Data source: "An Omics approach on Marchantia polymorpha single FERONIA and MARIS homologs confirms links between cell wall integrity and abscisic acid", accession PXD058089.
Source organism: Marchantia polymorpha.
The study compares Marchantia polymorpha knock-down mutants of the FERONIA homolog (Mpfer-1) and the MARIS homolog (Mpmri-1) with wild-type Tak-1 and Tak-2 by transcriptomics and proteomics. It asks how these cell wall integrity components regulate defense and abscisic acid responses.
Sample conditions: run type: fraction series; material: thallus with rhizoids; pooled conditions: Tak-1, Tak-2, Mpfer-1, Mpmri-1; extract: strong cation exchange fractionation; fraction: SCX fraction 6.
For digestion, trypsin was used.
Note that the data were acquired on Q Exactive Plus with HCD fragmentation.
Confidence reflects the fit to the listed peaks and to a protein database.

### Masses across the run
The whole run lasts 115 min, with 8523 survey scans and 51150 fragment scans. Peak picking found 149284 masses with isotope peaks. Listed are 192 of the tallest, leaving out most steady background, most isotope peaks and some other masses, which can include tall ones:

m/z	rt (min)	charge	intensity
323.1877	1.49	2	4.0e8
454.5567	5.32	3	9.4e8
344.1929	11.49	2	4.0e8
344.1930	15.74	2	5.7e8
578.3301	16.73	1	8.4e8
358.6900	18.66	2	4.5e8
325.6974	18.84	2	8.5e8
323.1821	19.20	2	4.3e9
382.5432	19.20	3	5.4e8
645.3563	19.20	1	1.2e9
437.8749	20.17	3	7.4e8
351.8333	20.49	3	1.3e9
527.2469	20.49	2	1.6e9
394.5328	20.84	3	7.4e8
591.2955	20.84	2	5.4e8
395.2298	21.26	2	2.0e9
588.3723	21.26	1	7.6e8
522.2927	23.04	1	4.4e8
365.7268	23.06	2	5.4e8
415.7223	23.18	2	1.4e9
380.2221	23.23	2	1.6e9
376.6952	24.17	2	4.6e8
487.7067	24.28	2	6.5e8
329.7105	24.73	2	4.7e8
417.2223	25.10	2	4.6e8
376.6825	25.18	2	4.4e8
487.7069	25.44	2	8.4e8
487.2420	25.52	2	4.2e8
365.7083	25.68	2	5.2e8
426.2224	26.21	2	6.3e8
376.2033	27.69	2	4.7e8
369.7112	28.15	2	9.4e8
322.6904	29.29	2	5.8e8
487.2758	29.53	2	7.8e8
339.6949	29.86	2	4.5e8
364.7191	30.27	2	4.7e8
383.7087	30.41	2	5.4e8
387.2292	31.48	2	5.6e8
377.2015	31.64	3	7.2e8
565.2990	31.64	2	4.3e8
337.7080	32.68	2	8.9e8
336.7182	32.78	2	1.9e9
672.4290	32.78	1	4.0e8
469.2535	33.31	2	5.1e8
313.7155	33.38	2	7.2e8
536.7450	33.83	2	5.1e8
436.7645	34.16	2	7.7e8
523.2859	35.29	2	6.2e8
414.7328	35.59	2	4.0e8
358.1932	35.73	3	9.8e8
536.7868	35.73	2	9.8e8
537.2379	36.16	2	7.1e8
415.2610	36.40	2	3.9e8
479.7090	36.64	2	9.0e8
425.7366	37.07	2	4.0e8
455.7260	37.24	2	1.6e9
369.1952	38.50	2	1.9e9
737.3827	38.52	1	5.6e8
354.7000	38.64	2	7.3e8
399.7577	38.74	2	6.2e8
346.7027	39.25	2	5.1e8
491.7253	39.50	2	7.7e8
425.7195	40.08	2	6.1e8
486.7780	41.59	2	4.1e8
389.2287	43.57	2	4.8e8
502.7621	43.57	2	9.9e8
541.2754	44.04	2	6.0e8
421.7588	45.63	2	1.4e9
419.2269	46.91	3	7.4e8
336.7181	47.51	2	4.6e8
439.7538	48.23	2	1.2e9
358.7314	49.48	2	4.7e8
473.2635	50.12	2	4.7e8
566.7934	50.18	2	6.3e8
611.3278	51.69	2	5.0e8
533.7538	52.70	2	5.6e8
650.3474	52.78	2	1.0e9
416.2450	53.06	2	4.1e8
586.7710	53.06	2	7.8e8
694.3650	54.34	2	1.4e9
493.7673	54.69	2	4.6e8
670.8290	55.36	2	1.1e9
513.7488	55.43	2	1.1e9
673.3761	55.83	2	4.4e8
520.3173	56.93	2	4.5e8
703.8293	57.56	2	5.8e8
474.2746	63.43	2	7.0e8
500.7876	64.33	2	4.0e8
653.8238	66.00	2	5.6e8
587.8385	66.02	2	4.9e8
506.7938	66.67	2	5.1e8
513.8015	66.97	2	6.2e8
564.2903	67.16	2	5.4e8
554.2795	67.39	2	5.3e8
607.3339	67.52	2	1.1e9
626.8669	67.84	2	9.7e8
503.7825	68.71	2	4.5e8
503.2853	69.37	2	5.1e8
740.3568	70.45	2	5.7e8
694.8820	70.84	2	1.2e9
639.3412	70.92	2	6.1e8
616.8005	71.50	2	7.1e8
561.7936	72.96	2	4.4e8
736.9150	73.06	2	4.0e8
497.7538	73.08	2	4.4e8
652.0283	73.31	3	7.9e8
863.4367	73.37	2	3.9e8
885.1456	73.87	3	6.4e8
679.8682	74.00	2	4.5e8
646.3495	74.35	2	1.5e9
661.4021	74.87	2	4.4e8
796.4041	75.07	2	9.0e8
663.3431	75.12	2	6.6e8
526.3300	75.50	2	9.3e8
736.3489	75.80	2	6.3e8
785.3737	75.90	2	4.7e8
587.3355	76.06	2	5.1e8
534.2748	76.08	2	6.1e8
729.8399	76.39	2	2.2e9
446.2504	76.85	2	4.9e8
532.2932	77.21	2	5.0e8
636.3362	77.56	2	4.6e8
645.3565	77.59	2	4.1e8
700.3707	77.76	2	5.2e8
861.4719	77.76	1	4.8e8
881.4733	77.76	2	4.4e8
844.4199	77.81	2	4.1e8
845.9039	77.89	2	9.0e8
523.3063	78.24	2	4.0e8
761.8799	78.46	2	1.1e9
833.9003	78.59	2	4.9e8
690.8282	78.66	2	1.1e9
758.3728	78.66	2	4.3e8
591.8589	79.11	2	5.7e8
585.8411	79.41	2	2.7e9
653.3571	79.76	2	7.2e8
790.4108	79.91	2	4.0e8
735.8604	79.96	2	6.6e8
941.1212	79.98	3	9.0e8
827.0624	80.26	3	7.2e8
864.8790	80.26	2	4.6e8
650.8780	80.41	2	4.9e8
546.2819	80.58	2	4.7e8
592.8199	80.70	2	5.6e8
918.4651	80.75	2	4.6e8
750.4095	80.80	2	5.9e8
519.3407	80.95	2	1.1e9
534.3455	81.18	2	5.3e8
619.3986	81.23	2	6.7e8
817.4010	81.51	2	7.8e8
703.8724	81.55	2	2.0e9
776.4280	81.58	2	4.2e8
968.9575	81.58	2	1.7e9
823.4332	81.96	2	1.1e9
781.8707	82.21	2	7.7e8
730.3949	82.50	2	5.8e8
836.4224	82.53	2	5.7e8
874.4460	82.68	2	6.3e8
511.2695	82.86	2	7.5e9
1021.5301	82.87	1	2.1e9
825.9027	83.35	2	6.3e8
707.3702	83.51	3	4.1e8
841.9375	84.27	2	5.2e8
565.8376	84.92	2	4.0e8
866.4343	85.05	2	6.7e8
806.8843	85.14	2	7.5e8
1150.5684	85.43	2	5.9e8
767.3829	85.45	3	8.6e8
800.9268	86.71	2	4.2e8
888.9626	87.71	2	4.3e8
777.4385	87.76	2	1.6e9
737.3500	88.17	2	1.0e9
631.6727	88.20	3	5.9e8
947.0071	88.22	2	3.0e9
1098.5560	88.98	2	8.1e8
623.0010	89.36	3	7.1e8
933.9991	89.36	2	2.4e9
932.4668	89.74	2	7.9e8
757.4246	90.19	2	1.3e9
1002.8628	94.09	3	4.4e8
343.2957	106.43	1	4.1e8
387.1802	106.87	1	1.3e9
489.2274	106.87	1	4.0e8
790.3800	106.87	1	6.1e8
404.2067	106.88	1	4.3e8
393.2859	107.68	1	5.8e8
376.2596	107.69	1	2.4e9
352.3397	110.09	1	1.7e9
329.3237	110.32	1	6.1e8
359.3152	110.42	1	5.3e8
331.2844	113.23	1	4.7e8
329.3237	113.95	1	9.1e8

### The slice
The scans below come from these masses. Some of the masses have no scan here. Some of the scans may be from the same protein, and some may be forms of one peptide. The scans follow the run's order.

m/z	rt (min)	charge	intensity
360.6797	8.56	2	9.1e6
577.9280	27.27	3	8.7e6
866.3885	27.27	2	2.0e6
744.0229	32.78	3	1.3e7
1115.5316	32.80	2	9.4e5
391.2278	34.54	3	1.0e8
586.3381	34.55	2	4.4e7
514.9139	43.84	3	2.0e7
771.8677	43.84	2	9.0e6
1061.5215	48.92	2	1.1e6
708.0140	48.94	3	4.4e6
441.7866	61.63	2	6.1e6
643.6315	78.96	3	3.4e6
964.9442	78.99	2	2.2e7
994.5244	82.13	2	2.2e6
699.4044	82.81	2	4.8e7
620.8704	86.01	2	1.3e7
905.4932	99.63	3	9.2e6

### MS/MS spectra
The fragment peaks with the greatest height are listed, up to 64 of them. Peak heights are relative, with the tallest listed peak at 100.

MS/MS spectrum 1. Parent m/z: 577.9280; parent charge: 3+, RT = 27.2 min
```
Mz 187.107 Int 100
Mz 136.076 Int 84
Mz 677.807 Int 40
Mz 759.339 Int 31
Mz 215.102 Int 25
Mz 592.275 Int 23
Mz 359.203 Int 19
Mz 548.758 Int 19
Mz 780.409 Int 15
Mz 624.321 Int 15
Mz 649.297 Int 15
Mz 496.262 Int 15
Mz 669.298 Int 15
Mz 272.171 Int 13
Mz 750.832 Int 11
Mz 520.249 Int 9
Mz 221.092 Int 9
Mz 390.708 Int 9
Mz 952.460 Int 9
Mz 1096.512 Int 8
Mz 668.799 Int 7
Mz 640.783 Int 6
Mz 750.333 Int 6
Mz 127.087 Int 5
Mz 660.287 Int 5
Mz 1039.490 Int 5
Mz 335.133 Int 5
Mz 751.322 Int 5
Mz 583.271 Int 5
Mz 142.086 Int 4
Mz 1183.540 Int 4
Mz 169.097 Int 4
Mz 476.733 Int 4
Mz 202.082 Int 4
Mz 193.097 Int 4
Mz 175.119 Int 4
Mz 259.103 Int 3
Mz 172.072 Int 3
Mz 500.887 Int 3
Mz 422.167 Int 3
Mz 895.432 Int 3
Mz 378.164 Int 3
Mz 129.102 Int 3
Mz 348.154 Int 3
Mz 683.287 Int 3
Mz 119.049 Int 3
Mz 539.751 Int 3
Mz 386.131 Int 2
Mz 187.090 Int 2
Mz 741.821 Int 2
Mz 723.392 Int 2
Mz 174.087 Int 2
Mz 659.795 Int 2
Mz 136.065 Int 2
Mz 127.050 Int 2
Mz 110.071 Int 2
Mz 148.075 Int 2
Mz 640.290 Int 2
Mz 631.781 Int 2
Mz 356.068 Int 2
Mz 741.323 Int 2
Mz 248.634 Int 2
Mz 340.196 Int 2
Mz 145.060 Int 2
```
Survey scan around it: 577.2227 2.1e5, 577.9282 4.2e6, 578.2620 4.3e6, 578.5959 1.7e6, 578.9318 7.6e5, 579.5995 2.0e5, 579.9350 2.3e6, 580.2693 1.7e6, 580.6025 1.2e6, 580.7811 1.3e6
Hits: {"DVYGNSGSGDGVQHSPR": "99%"}
Peak identities: 110.07 imm(H) | 127.05 internal-SG-H2O | 136.08 imm(Y) | 145.06 internal-SG | 172.07 internal-GN | 174.09 internal-NS-CO | 175.12 y1 | 187.11 a2 | 193.10 internal-YG-CO | 202.08 internal-NS | 215.10 b2 | 221.09 internal-YG | 248.63 y4(2+) | 259.10 internal-GNS | 272.17 y2 | 335.13 internal-YGN | 359.20 y3 | 378.16 b3 | 390.71 y7(2+) | 422.17 internal-YGNS | 476.73 y9(2+) | 496.26 y4 | 520.25 y10(2+) | 539.75 y11-H2O(2+) | 548.76 y11(2+) | 583.27 y12-H2O(2+) | 592.28 y12(2+) | 624.32 y5 | 640.29 y13-H2O(2+) | 640.78 y13-NH3(2+) | 649.30 y13(2+) | 668.80 y14-H2O(2+) | 669.30 y14-NH3(2+) | 677.81 y14(2+) | 723.39 y6 | 750.33 y15-H2O(2+) | 750.83 y15-NH3(2+) | 759.34 y15(2+) | 780.41 y7 | 895.43 y8 | 952.46 y9 | 1039.49 y10 | 1096.51 y11 | 1183.54 y12

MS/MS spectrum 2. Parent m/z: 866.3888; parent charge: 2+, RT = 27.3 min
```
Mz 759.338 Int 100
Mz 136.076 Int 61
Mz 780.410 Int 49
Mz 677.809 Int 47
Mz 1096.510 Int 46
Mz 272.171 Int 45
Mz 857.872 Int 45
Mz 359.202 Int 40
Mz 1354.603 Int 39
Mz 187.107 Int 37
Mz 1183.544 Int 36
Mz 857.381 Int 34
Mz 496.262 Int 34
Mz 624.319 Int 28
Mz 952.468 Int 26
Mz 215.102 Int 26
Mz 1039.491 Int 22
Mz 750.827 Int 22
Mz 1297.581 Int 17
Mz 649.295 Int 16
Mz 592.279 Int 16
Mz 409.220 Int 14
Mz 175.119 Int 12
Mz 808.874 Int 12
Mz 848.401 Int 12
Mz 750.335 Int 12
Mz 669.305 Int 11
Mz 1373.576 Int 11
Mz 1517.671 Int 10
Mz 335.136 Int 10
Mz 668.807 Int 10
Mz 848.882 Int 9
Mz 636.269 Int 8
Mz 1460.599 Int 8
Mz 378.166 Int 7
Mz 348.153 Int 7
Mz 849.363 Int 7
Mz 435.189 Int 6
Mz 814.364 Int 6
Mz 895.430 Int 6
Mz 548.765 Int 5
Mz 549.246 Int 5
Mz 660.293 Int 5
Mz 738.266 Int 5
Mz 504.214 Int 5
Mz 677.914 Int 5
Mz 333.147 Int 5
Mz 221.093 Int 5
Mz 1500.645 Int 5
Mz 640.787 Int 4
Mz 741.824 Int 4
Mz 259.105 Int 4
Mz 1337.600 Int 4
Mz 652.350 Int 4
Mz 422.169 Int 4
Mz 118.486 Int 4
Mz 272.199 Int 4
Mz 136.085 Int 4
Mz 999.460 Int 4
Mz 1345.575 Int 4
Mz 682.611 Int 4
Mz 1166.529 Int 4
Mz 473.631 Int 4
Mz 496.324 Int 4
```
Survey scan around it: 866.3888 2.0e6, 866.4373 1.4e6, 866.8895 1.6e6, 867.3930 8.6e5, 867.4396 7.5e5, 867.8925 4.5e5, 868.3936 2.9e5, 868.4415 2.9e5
The same neutral mass as scan 1, in a different charge state and at about the same time. Recurring here: that scan's y10, y11, y11(2+), y12, y12(2+), y13(2+), y14(2+) and y15(2+).
Hits: {"DVYGNSGSGDGVQHSPR": "99%"}
Peak identities: 136.08 imm(Y) | 175.12 y1 | 187.11 a2 | 215.10 b2 | 221.09 internal-YG | 259.11 internal-GNS | 272.17 y2 | 335.14 internal-YGN | 359.20 y3 | 378.17 b3 | 422.17 internal-YGNS | 435.19 b4 | 496.26 y4 | 548.77 y11(2+) | 592.28 y12(2+) | 624.32 y5 | 636.27 b6 | 640.79 y13-NH3(2+) | 649.30 y13(2+) | 668.81 y14-H2O(2+) | 669.31 y14-NH3(2+) | 677.81 y14(2+) | 750.34 y15-H2O(2+) | 750.83 y15-NH3(2+) | 759.34 y15(2+) | 780.41 y7 | 808.87 y16(2+) | 857.38 precursor-H2O(2+) | 857.87 precursor-NH3(2+) | 895.43 y8 | 952.47 y9 | 1039.49 y10 | 1096.51 y11 | 1166.53 y12-NH3 | 1183.54 y12 | 1297.58 y13 | 1337.60 y14-NH3 | 1345.58 a14 | 1354.60 y14 | 1373.58 b14 | 1460.60 b15 | 1500.65 y15-NH3 | 1517.67 y15

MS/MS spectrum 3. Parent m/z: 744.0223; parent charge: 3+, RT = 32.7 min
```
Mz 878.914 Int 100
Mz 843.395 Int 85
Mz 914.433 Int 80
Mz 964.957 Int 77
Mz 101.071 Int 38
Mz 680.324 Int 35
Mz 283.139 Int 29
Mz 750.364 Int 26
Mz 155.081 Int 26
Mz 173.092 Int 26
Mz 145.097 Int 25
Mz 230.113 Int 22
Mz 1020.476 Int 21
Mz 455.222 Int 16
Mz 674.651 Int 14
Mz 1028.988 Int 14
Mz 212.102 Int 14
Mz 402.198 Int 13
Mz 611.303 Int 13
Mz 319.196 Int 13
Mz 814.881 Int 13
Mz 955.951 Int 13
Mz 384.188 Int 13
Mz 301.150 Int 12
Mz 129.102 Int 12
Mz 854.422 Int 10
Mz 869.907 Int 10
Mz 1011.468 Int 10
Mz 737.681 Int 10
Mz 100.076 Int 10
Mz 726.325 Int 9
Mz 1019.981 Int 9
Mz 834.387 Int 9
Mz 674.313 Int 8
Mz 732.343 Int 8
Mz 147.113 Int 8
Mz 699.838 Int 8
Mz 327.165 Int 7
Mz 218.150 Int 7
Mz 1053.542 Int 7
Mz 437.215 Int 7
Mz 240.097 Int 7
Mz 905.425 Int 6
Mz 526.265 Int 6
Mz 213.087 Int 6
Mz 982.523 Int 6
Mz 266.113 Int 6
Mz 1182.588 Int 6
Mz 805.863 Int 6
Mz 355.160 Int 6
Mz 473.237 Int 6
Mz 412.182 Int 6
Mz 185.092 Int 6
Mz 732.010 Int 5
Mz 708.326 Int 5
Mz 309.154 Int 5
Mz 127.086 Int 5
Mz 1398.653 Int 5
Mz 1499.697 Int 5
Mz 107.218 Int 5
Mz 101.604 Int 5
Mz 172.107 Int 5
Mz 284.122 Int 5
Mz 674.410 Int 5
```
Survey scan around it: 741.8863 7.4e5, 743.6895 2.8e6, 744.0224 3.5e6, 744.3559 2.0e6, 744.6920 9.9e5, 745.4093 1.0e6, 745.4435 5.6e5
Hits: {"ATQTAAGETSEEAKKDYETAK picked at isotope +1": "99%"}
Peak identities: 101.07 imm(Q) | 129.10 y1-H2O | 145.10 a2 | 147.11 y1 | 155.08 b2-H2O | 173.09 b2 | 212.10 internal-TQ-H2O | 218.15 y2 | 230.11 internal-TQ | 283.14 b3-H2O | 284.12 b3-NH3 | 301.15 b3 | 319.20 y3 | 355.16 y6-NH3(2+) | 384.19 b4-H2O | 402.20 b4 | 455.22 b5-H2O | 473.24 b5 | 526.27 b6-H2O | 611.30 y5 | 699.84 y12(2+) | 708.33 y6-H2O | 726.33 y6 | 737.68 precursor-H2O(3+) | 750.36 y13(2+) | 814.88 y14(2+) | 834.39 y15-H2O(2+) | 843.40 y15(2+) | 854.42 y7 | 869.91 y16-H2O(2+) | 878.91 y16(2+) | 905.43 y17-H2O(2+) | 914.43 y17(2+) | 964.96 y18(2+) | 982.52 y8 | 1019.98 y19-H2O(2+) | 1020.48 y19-NH3(2+) | 1028.99 y19(2+) | 1053.54 y9 | 1182.59 y10

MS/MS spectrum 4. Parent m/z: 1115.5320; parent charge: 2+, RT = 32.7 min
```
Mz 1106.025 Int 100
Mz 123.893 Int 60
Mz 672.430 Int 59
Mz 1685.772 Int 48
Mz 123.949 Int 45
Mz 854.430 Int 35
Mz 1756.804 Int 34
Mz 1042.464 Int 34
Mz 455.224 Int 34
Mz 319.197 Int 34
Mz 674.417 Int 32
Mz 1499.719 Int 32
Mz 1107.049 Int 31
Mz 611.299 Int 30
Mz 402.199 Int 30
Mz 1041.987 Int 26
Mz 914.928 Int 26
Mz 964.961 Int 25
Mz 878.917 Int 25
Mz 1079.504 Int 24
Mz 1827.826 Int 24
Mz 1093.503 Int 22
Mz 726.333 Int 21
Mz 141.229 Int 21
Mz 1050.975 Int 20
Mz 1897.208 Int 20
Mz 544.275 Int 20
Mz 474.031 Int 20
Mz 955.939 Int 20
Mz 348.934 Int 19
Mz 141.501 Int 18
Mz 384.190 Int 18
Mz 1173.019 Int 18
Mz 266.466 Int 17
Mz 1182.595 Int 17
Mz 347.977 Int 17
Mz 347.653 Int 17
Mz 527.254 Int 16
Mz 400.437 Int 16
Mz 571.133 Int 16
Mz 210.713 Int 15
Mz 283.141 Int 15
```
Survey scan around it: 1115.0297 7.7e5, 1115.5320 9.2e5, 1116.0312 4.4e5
Hits: {"ATQTAAGETSEEAKKDYETAK picked at isotope +1": "99%"}
Peak identities: 283.14 b3-H2O | 319.20 y3 | 384.19 b4-H2O | 402.20 b4 | 455.22 b5-H2O | 527.25 b6-NH3 | 544.28 b6 | 611.30 y5 | 726.33 y6 | 854.43 y7 | 878.92 y16(2+) | 955.94 b18(2+) | 964.96 y18(2+) | 1041.99 b20(2+) | 1079.50 y20(2+) | 1106.03 precursor-H2O(2+) | 1182.60 y10 | 1499.72 y13 | 1685.77 y15 | 1756.80 y16 | 1827.83 y17

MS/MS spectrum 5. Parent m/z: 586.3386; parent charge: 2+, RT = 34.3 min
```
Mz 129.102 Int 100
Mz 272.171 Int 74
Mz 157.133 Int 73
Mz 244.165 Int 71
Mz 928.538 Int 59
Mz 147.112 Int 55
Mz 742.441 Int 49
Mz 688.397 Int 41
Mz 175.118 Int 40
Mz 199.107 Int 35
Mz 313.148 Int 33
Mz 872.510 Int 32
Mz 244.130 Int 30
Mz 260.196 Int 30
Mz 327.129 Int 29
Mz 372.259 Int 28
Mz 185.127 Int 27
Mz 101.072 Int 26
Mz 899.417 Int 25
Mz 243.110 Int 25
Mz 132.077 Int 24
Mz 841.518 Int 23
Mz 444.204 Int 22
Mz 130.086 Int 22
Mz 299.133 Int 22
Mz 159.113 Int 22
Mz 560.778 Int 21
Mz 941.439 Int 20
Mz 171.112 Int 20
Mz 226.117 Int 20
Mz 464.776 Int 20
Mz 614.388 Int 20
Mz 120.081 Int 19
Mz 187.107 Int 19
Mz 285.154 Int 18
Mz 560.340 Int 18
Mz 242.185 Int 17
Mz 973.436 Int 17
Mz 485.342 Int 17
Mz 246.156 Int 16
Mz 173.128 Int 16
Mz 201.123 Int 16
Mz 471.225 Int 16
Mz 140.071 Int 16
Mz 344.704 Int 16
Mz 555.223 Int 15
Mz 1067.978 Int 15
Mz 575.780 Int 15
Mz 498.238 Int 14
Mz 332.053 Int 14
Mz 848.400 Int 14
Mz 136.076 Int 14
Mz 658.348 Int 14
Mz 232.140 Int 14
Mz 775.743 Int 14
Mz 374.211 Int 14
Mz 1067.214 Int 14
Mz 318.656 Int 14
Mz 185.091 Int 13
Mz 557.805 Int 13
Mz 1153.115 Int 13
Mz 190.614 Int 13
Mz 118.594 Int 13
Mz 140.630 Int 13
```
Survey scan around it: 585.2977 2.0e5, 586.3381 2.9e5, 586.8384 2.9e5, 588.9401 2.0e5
Hits: {"SGVSVQEIKPK": "99%"}
Peak identities: 101.07 imm(Q) | 129.10 y1-H2O | 130.09 y1-NH3 | 147.11 y1 | 226.12 b3-H2O | 244.13 b3 | 244.17 y2 | 313.15 b4-H2O | 372.26 y3 | 464.78 y8(2+) | 485.34 y4 | 614.39 y5 | 742.44 y6 | 841.52 y7 | 928.54 y8

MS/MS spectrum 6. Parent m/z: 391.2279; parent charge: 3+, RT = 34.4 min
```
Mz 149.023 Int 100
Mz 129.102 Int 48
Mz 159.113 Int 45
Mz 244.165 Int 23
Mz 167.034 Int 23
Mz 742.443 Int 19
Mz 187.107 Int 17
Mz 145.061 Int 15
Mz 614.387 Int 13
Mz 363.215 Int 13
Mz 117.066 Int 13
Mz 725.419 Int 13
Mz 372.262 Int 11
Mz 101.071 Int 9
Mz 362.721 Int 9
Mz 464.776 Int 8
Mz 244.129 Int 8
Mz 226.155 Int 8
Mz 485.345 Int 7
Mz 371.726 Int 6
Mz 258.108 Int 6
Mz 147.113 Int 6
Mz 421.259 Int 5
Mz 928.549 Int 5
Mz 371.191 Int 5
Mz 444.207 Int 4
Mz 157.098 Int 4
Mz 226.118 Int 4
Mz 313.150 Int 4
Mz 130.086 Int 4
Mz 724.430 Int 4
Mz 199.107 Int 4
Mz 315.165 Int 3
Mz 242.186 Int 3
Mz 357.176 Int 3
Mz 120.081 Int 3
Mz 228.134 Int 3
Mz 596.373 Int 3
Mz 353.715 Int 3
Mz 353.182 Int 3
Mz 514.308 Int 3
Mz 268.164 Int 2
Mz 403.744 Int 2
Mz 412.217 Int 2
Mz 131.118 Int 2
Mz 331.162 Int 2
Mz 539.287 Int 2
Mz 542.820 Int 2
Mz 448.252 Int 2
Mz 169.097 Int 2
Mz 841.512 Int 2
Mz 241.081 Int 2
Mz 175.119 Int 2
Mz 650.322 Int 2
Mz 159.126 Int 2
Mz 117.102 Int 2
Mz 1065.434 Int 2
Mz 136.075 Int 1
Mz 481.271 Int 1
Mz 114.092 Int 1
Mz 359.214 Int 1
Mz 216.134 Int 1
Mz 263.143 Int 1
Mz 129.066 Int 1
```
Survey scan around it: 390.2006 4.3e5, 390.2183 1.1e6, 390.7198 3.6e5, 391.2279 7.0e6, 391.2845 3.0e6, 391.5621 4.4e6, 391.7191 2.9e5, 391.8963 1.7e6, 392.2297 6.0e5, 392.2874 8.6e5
The same neutral mass as scan 5, in a different charge state and at about the same time. Shared peaks include that scan's y2, y3, y4, y5, y6, y7, y8 and y8(2+).
Hits: {"SGVSVQEIKPK": "99%"}
Peak identities: 101.07 imm(Q) | 117.07 a2 | 129.10 y1-H2O | 130.09 y1-NH3 | 145.06 b2 | 147.11 y1 | 216.13 a3 | 226.12 b3-H2O | 226.16 y2-H2O | 244.13 b3 | 244.17 y2 | 313.15 b4-H2O | 315.17 internal-SVQ | 331.16 b4 | 353.18 internal-QEI-H2O | 357.18 internal-VQE | 362.72 y6-H2O(2+) | 363.22 y6-NH3(2+) | 371.19 internal-QEI | 371.73 y6(2+) | 372.26 y3 | 412.22 b5-H2O | 421.26 y7(2+) | 444.21 internal-SVQE | 464.78 y8(2+) | 485.35 y4 | 514.31 y9(2+) | 542.82 y10(2+) | 596.37 y5-H2O | 614.39 y5 | 724.43 y6-H2O | 725.42 y6-NH3 | 742.44 y6 | 841.51 y7 | 928.55 y8

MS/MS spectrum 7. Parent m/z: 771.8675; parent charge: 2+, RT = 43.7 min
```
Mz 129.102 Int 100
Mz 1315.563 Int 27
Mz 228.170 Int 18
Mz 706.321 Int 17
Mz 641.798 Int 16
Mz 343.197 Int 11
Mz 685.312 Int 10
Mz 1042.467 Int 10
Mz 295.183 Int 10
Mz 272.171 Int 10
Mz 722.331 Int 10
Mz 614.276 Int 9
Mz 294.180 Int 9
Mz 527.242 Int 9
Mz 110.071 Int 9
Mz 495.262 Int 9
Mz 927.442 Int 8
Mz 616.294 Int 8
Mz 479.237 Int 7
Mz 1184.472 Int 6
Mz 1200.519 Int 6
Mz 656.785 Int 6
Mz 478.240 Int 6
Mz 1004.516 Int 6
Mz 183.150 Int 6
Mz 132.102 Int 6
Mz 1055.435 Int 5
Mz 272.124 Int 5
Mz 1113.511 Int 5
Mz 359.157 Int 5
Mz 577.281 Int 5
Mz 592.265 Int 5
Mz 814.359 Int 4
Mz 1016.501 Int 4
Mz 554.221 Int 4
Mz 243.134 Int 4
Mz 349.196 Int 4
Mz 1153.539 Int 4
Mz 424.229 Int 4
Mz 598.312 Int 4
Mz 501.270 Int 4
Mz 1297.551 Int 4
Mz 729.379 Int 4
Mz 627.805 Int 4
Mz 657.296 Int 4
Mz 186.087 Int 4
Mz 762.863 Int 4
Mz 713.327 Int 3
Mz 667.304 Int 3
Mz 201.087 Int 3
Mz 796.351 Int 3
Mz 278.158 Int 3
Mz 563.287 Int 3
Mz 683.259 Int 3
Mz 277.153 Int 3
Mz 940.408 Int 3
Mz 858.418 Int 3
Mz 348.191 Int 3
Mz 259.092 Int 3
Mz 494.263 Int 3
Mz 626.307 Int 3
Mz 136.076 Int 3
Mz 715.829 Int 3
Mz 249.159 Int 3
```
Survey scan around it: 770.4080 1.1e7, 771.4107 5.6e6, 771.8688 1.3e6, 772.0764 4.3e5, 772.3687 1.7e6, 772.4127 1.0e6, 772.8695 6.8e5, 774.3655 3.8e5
Hits: {"VKDSADLEASHEEL": "99%"}
Peak identities: 110.07 imm(H) | 132.10 y1 | 201.09 internal-EA | 228.17 b2 | 243.13 y2-H2O | 259.09 internal-EE | 343.20 b3 | 501.27 b5 | 527.24 y4 | 577.28 b11(2+) | 614.28 y5 | 616.29 b6 | 641.80 b12(2+) | 667.30 y6-H2O | 685.31 y6 | 706.32 b13(2+) | 713.33 y13-H2O(2+) | 722.33 y13(2+) | 729.38 b7 | 762.86 precursor-H2O(2+) | 796.35 y7-H2O | 814.36 y7 | 858.42 b8 | 927.44 y8 | 1016.50 b10 | 1042.47 y9 | 1113.51 y10 | 1153.54 b11 | 1200.52 y11 | 1297.55 y12-H2O | 1315.56 y12

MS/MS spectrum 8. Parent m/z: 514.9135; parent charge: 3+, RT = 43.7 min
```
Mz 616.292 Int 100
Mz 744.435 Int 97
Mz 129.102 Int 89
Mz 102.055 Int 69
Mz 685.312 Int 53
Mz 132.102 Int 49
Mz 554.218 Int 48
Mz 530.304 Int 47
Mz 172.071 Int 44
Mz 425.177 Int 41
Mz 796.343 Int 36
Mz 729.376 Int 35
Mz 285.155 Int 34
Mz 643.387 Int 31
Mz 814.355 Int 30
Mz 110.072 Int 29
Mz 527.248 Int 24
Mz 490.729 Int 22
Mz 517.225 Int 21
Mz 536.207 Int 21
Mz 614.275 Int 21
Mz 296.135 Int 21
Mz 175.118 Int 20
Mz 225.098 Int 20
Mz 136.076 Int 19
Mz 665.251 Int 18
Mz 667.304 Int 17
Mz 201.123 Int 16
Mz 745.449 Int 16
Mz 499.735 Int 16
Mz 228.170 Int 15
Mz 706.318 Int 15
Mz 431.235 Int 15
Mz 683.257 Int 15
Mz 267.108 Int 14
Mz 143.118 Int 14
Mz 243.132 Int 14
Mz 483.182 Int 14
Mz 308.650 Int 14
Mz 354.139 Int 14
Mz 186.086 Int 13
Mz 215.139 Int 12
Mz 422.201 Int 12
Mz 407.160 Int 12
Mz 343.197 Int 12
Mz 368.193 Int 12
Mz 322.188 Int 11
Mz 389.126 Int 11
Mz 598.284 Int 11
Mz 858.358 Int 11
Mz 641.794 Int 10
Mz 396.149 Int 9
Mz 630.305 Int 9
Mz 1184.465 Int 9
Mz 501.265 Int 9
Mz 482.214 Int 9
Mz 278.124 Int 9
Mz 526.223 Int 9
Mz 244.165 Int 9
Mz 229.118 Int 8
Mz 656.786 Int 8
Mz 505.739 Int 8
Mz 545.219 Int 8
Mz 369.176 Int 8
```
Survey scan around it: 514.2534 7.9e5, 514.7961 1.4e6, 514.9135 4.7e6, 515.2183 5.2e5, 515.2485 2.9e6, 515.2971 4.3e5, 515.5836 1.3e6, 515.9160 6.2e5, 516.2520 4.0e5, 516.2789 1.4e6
Same neutral mass as scan 7, in a different charge state and at about the same time. Shared peaks include scan 7's b7, b12(2+), b13(2+), y1, y4, y5, y6 and y7.
Hits: {"VKDSADLEASHEEL": "99%"}
Peak identities: 102.06 imm(E) | 110.07 imm(H) | 132.10 y1 | 228.17 b2 | 243.13 y2-H2O | 278.12 internal-ASH-H2O | 296.14 internal-ASH | 308.65 b6(2+) | 343.20 b3 | 354.14 internal-SHE | 389.13 internal-DSAD | 396.15 internal-HEE | 425.18 internal-EASH | 483.18 internal-SHEE | 501.27 b5 | 527.25 y4 | 598.28 b6-H2O | 614.28 y5 | 616.29 b6 | 641.79 b12(2+) | 667.30 y6-H2O | 685.31 y6 | 706.32 b13(2+) | 729.38 b7 | 796.34 y7-H2O | 814.36 y7
Probably mixed in: NGLTIVQQR/2 at m/z 514.80, with 172.07 b2 | 175.12 y1 | 285.16 b3 | 431.24 y3 | 530.30 y4 | 643.39 y5 | 744.44 y6

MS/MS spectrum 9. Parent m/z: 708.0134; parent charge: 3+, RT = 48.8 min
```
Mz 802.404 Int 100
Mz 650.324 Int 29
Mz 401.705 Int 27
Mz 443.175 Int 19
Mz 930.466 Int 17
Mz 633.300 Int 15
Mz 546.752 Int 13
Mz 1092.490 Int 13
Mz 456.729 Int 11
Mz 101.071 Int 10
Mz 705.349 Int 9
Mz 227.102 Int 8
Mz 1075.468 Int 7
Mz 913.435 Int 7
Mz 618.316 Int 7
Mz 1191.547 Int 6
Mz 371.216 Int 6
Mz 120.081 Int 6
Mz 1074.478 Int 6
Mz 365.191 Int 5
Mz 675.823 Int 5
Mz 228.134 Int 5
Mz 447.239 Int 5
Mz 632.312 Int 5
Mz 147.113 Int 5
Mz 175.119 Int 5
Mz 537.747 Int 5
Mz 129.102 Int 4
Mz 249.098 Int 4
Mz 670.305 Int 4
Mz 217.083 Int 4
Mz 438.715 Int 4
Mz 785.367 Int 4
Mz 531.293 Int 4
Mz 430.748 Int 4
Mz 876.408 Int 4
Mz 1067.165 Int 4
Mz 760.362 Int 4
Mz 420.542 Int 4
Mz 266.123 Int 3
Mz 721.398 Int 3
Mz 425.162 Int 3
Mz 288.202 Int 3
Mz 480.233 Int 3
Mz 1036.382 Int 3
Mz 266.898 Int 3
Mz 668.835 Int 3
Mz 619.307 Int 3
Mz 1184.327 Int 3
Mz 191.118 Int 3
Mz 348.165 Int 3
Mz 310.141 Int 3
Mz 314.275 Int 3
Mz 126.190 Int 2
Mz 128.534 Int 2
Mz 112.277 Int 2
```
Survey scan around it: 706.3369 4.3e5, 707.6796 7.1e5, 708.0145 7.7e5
Hits: {"QHVVGEPETDVQPSSENLR picked at isotope +1": "99%"}
Peak identities: 101.07 a1 | 175.12 y1 | 217.08 internal-TD | 227.10 internal-EP | 228.13 internal-VQ | 249.10 b2-NH3 | 266.12 b2 | 288.20 y2 | 348.17 b3-NH3 | 365.19 b3 | 401.71 y7(2+) | 438.72 b8(2+) | 443.18 internal-PETD | 447.24 b4-NH3 | 456.73 y8-H2O(2+) | 480.23 b9-H2O(2+) | 531.29 y4 | 537.75 b10-H2O(2+) | 546.75 b10(2+) | 618.32 y5 | 619.31 y17(3+) | 632.31 b6-H2O | 633.30 b6-NH3 | 650.32 b6 | 670.31 internal-PETDVQ | 705.35 y6 | 785.37 y7-NH3 | 802.40 y7 | 876.41 b8 | 913.44 y8-NH3 | 930.47 y8 | 1074.48 b10-H2O | 1075.47 b10-NH3 | 1092.49 b10 | 1191.55 b11

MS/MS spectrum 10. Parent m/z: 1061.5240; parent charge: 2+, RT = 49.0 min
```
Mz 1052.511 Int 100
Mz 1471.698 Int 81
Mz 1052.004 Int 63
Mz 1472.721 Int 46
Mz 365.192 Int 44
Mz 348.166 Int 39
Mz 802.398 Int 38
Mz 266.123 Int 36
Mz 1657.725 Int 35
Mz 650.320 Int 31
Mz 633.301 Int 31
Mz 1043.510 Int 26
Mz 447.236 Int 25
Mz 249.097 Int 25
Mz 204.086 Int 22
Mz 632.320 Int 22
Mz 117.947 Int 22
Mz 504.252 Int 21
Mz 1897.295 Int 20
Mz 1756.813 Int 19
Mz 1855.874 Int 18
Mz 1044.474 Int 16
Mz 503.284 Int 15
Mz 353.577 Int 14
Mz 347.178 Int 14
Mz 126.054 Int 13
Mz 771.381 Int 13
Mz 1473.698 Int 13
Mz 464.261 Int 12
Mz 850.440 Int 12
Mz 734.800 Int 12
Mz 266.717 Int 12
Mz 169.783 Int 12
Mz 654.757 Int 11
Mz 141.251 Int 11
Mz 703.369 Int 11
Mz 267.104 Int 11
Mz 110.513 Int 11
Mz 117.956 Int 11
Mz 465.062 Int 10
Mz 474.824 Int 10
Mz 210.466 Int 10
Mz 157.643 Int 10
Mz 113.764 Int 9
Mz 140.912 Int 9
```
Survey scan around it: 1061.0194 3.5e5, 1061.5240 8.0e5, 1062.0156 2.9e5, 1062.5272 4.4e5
Hits: {"QHVVGEPETDVQPSSENLR picked at isotope +1": "85%"}
Peak identities: 249.10 b2-NH3 | 266.12 b2 | 347.18 b3-H2O | 348.17 b3-NH3 | 365.19 b3 | 447.24 b4-NH3 | 464.26 b4 | 504.25 b5-NH3 | 632.32 b6-H2O | 633.30 b6-NH3 | 650.32 b6 | 802.40 y7 | 1052.00 precursor-H2O(2+) | 1052.51 precursor-NH3(2+) | 1471.70 y13 | 1657.73 y15 | 1756.81 y16 | 1855.87 y17

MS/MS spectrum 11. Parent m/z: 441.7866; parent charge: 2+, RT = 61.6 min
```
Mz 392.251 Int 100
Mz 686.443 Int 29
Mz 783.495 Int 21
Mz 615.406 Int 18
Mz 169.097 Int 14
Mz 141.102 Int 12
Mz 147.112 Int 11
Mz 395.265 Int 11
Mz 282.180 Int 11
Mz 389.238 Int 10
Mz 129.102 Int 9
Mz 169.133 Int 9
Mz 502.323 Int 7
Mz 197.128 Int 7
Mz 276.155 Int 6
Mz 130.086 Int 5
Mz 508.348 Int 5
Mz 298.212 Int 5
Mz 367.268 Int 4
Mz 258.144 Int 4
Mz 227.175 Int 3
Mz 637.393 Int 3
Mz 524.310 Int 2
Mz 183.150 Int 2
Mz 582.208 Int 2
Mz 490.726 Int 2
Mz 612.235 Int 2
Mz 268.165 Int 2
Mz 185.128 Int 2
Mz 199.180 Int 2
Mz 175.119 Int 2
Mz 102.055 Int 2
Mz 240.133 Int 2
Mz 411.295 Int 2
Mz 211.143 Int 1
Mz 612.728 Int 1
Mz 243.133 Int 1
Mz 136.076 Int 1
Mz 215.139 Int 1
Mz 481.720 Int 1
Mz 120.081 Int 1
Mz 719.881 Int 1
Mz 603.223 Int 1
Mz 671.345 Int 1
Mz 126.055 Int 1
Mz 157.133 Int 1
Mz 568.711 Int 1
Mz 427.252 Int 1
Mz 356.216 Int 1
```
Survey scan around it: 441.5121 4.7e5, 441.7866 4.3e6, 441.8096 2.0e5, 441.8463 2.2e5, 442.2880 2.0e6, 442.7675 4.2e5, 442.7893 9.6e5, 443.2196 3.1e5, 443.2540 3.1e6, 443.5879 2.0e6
Hits: {"VPALIIEK": "99%"}
Peak identities: 102.06 imm(E) | 129.10 y1-H2O | 130.09 y1-NH3 | 141.10 internal-PA-CO | 147.11 y1 | 157.13 internal-AL-CO | 169.10 internal-PA | 169.13 a2 | 185.13 internal-AL | 197.13 b2 | 199.18 internal-LI-CO | 215.14 internal-IE-CO | 227.18 internal-LI | 243.13 internal-IE | 258.14 y2-H2O | 268.17 b3 | 276.16 y2 | 282.18 internal-PAL | 298.21 internal-ALI | 356.22 internal-IIE | 389.24 y3 | 392.25 y7(2+) | 395.27 internal-PALI | 411.30 internal-ALII | 502.32 y4 | 508.35 internal-PALII | 615.41 y5 | 637.39 internal-PALIIE | 686.44 y6 | 783.50 y7

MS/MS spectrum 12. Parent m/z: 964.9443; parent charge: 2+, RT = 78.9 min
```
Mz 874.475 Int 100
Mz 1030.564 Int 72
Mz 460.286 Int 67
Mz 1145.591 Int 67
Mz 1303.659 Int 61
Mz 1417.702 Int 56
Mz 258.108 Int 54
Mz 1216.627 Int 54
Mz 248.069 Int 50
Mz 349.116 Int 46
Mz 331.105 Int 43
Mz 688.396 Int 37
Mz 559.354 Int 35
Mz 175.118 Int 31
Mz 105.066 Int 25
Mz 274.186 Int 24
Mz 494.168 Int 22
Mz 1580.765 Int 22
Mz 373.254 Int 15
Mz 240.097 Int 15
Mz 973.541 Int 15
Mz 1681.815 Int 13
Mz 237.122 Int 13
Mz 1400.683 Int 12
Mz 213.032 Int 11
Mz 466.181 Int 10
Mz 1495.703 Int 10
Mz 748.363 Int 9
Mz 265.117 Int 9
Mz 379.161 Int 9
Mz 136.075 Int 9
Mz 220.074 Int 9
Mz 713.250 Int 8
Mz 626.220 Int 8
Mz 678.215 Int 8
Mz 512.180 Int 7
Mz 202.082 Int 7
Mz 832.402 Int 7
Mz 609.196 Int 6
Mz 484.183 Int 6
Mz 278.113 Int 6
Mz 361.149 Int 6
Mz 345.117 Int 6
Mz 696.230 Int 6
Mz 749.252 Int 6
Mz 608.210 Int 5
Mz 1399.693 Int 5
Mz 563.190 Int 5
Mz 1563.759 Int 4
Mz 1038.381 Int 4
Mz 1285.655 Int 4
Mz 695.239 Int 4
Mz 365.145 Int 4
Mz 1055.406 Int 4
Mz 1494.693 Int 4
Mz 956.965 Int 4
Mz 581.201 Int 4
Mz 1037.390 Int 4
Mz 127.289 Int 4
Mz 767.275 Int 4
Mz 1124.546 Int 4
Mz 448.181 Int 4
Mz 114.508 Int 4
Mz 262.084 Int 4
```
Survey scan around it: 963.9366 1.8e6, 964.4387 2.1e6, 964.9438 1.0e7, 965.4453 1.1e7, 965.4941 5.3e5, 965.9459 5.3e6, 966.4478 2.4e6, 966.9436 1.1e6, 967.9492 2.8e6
Hits: {"SC(cam)TYNSADGVWEVSVVR": "99%"}
Peak identities: 136.08 imm(Y) | 175.12 y1 | 202.08 internal-NS | 220.07 a2 | 237.12 internal-TY-CO | 248.07 b2 | 262.08 internal-C(cam)T | 265.12 internal-TY | 274.19 y2 | 278.11 internal-YN | 331.11 b3-H2O | 349.12 b3 | 361.15 internal-TYN-H2O | 365.15 internal-YNS | 373.25 y3 | 379.16 internal-TYN | 460.29 y4 | 484.18 a4 | 494.17 b4-H2O | 512.18 b4 | 559.35 y5 | 608.21 b5-H2O | 609.20 b5-NH3 | 626.22 b5 | 688.40 y6 | 695.24 b6-H2O | 696.23 b6-NH3 | 713.25 b6 | 832.40 y15-H2O(2+) | 874.48 y7 | 973.54 y8 | 1030.56 y9 | 1037.39 b10-H2O | 1038.38 b10-NH3 | 1055.41 b10 | 1145.59 y10 | 1216.63 y11 | 1285.66 y12-H2O | 1303.66 y12 | 1399.69 y13-H2O | 1400.68 y13-NH3 | 1417.70 y13 | 1580.77 y14 | 1681.82 y15

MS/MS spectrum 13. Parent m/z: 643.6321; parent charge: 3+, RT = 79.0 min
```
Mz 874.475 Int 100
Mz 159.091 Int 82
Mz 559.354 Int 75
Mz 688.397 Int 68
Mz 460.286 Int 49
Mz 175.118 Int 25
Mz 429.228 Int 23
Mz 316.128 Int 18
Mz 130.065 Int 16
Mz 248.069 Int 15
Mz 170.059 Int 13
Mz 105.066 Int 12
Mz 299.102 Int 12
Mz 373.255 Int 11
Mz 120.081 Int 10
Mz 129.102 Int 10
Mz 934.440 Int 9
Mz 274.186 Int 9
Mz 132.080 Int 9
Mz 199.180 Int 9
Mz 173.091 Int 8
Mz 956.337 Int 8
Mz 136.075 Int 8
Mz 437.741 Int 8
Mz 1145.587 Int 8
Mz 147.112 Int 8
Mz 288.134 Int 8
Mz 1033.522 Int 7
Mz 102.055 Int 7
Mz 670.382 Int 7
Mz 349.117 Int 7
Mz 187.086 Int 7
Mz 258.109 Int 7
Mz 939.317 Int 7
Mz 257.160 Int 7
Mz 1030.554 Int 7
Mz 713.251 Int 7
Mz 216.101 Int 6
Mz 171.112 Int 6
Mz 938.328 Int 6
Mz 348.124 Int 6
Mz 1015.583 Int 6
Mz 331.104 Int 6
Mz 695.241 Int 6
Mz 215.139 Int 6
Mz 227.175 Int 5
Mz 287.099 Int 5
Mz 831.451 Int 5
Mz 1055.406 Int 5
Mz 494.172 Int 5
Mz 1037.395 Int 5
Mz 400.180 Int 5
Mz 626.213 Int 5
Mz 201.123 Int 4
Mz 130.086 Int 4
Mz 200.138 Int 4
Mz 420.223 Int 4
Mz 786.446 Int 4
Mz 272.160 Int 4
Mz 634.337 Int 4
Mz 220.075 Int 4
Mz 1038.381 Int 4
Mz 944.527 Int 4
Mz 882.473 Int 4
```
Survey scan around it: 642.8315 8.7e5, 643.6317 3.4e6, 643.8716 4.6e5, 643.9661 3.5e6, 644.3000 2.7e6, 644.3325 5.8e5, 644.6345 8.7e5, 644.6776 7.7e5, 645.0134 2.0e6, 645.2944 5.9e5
The same neutral mass as scan 12, in a different charge state and at about the same time. Shared peaks include scan 12's y1, y2, y3, y4, y5, y6, y7 and y10.
Hits: {"SC(cam)TYNSADGVWEVSVVR": "99%"}
Peak identities: 102.06 imm(E) | 136.08 imm(Y) | 159.09 imm(W) | 175.12 y1 | 220.08 a2 | 248.07 b2 | 257.16 y2-NH3 | 274.19 y2 | 288.13 internal-WE-CO | 316.13 internal-WE | 331.10 b3-H2O | 349.12 b3 | 373.26 y3 | 429.23 y7-NH3(2+) | 437.74 y7(2+) | 460.29 y4 | 494.17 b4-H2O | 559.35 y5 | 670.38 y6-H2O | 688.40 y6 | 695.24 b6-H2O | 713.25 b6 | 874.48 y7 | 938.33 b9-H2O | 939.32 b9-NH3 | 956.34 b9 | 1037.40 b10-H2O | 1038.38 b10-NH3 | 1055.41 b10 | 1145.59 y10

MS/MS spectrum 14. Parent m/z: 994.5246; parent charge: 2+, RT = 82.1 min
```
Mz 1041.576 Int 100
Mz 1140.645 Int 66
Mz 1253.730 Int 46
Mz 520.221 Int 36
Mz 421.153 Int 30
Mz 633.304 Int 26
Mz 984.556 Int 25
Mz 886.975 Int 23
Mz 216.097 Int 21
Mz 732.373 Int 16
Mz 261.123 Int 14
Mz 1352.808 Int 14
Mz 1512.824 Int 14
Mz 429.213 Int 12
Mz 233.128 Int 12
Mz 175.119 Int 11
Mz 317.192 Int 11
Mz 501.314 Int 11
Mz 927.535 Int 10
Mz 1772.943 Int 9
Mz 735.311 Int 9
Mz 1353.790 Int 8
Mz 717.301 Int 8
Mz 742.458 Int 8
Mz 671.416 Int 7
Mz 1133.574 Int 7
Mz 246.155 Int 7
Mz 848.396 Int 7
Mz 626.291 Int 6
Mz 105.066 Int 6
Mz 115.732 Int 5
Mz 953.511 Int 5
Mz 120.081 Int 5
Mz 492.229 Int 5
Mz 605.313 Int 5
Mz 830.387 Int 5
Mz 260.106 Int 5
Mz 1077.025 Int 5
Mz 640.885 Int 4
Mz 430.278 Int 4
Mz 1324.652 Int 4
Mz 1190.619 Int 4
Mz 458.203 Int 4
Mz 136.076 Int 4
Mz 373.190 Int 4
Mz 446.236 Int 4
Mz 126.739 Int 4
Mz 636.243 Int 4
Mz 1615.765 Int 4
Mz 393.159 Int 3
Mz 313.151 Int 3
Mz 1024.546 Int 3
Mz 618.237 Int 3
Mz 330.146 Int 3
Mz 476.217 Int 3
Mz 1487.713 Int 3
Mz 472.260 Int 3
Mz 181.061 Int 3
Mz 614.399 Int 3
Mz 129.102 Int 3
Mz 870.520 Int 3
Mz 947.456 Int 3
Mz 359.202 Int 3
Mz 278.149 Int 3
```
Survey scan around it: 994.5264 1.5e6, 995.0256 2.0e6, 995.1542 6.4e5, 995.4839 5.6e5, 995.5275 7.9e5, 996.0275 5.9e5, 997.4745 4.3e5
Hits: {"SQPYC(cam)VIVGGGQAGIALAAR": "99%"}
Peak identities: 136.08 imm(Y) | 175.12 y1 | 216.10 b2 | 233.13 internal-PY-CO | 246.16 y2 | 260.11 internal-C(cam)V | 261.12 internal-PY | 313.15 b3 | 317.19 y3 | 373.19 internal-C(cam)VI | 421.15 internal-PYC(cam) | 430.28 y4 | 458.20 b4-H2O | 472.26 internal-C(cam)VIV | 476.22 b4 | 501.31 y5 | 520.22 internal-PYC(cam)V | 614.40 y6 | 618.24 b5-H2O | 633.30 internal-PYC(cam)VI | 636.24 b5 | 671.42 y7 | 717.30 b6-H2O | 732.37 internal-PYC(cam)VIV | 735.31 b6 | 742.46 y8 | 830.39 b7-H2O | 848.40 b7 | 870.52 y9 | 886.98 y18(2+) | 927.54 y10 | 947.46 b8 | 984.56 y11 | 1024.55 y12-NH3 | 1041.58 y12 | 1140.65 y13 | 1253.73 y14 | 1352.81 y15 | 1512.82 y16 | 1772.94 y18

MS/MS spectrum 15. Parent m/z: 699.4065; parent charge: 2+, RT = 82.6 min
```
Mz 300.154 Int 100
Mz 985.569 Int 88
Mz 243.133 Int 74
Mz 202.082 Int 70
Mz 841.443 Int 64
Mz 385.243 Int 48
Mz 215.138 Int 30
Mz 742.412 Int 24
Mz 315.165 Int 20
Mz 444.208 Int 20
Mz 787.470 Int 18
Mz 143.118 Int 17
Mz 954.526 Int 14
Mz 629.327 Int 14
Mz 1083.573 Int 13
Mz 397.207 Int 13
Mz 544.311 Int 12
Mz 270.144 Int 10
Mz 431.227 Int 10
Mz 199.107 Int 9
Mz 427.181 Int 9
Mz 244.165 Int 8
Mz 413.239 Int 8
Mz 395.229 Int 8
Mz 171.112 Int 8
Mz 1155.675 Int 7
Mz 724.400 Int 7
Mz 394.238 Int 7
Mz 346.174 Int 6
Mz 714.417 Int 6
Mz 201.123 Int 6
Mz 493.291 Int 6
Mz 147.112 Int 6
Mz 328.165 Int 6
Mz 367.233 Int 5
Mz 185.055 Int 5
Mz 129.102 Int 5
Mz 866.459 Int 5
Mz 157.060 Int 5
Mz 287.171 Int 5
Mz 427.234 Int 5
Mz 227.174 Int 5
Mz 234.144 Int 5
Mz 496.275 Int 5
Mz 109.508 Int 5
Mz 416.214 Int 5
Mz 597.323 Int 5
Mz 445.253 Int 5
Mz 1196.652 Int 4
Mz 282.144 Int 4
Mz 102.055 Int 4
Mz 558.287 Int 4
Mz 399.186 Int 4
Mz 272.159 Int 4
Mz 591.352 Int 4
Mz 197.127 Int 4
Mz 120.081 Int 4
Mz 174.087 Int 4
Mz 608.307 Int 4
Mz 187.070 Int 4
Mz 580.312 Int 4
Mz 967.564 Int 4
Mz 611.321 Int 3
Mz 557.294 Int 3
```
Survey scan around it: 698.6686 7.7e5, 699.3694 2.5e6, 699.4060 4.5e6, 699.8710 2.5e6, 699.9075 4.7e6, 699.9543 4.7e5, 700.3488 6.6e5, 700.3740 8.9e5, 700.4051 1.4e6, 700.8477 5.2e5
Hits: {"LEGIPTPVYALPK": "99%"}
Peak identities: 102.06 imm(E) | 129.10 y1-H2O | 143.12 internal-GI-CO | 147.11 y1 | 171.11 internal-GI | 187.07 internal-EG | 197.13 internal-PV | 199.11 internal-PT | 215.14 a2 | 243.13 b2 | 244.17 y2 | 272.16 a3 | 282.14 b3-H2O | 300.15 b3 | 385.24 a4 | 394.24 y7(2+) | 395.23 b4-H2O | 397.21 internal-EGIP | 413.24 b4 | 431.23 internal-PVYA | 493.29 y9(2+) | 544.31 internal-PVYAL | 558.29 internal-PTPVY | 591.35 y5 | 629.33 internal-PTPVYA | 787.47 y7 | 967.56 y9-H2O | 985.57 y9 | 1155.68 y11

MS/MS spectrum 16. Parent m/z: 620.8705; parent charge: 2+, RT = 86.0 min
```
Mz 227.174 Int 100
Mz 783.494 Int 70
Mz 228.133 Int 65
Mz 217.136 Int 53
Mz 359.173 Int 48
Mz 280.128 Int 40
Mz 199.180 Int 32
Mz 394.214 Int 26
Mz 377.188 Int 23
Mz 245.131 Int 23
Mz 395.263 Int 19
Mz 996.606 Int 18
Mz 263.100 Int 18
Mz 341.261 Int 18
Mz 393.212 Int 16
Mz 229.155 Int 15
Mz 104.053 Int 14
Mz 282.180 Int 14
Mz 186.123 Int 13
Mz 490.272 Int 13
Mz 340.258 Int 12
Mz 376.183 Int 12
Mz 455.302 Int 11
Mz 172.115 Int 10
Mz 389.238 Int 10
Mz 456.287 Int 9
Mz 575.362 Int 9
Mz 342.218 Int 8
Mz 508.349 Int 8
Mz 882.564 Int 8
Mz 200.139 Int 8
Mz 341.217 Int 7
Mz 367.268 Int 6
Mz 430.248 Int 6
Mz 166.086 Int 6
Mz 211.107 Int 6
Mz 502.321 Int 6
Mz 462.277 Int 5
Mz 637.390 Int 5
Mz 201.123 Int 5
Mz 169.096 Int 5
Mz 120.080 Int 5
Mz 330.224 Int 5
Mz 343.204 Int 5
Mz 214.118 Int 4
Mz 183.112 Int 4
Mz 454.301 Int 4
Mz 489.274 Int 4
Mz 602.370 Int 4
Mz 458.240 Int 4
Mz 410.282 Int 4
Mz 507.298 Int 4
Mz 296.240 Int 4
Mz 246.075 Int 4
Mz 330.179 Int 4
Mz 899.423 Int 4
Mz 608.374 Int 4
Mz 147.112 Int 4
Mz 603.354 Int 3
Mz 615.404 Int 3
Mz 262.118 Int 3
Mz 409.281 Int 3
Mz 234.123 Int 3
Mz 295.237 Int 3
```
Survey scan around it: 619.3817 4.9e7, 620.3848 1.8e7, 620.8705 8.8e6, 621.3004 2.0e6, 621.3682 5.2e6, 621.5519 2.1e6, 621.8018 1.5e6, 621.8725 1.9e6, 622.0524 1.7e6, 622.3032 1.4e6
Against scan 11, this peptide measures about 358.17 Da heavier. The peaks in common include that scan's y1, y3, y4, y5 and y7.
Hits: {"MLNVPALIIEK": "99%"}
Peak identities: 104.05 imm(M) | 147.11 y1 | 217.14 a2 | 245.13 b2 | 282.18 internal-PAL | 340.26 internal-LII | 359.17 b3 | 389.24 y3 | 395.26 internal-PALI | 430.25 a4 | 458.24 b4 | 502.32 y4 | 508.35 internal-PALII | 615.40 y5 | 637.39 internal-PALIIE | 783.49 y7 | 882.56 y8 | 996.61 y9

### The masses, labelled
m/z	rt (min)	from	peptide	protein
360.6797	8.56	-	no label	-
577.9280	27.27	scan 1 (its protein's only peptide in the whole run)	DVYGNSGSGDGVQHSPR	Uncharacterized protein (A0A176VC84) (rests on one peptide)
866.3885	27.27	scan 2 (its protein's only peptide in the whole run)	DVYGNSGSGDGVQHSPR	Uncharacterized protein (A0A176VC84) (rests on one peptide)
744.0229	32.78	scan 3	ATQTAAGETSEEAKKDYETAK picked at isotope +1	Uncharacterized protein (A0AAF6BLK4)
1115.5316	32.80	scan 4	ATQTAAGETSEEAKKDYETAK picked at isotope +1	Uncharacterized protein (A0AAF6BLK4)
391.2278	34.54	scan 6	SGVSVQEIKPK	indole-3-pyruvate monooxygenase (A0AAF6BME2)
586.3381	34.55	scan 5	SGVSVQEIKPK	indole-3-pyruvate monooxygenase (A0AAF6BME2)
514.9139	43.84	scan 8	VKDSADLEASHEEL	Uncharacterized protein (A0AAF6BLK4)
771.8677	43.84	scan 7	VKDSADLEASHEEL	Uncharacterized protein (A0AAF6BLK4)
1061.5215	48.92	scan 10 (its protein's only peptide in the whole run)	QHVVGEPETDVQPSSENLR picked at isotope +1	Uncharacterized protein (A0A176VC84) (rests on one peptide)
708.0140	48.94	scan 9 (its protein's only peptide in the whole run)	QHVVGEPETDVQPSSENLR picked at isotope +1	Uncharacterized protein (A0A176VC84) (rests on one peptide)
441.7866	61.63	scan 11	VPALIIEK	indole-3-pyruvate monooxygenase (A0AAF6BME2)
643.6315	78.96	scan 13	SC(cam)TYNSADGVWEVSVVR	indole-3-pyruvate monooxygenase (A0AAF6BME2)
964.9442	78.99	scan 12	SC(cam)TYNSADGVWEVSVVR	indole-3-pyruvate monooxygenase (A0AAF6BME2)
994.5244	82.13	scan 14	SQPYC(cam)VIVGGGQAGIALAAR	indole-3-pyruvate monooxygenase (A0AAF6BME2)
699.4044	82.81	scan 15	LEGIPTPVYALPK	indole-3-pyruvate monooxygenase (A0AAF6BME2)
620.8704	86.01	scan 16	MLNVPALIIEK	indole-3-pyruvate monooxygenase (A0AAF6BME2)
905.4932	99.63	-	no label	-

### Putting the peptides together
- Scans 1, 2, 9 and 10: 2 peptides of Uncharacterized protein (AXG93_625s1080, A0A176VC84). These scans cover residues 80-96 and 200-218 of its 403 residues.
- Scans 3, 4, 7 and 8: 2 peptides of Uncharacterized protein (Mp_5g23710, A0AAF6BLK4). These scans cover residues 272-292 and 306-319 of its 319 residues.
- Scans 5, 6, 11, 12, 13, 14, 15 and 16: 6 peptides of indole-3-pyruvate monooxygenase (Mp_6g01420, A0AAF6BME2). These scans cover residues 171-190, 193-203, 270-286, 484-494 and 592-604 of its 608 residues.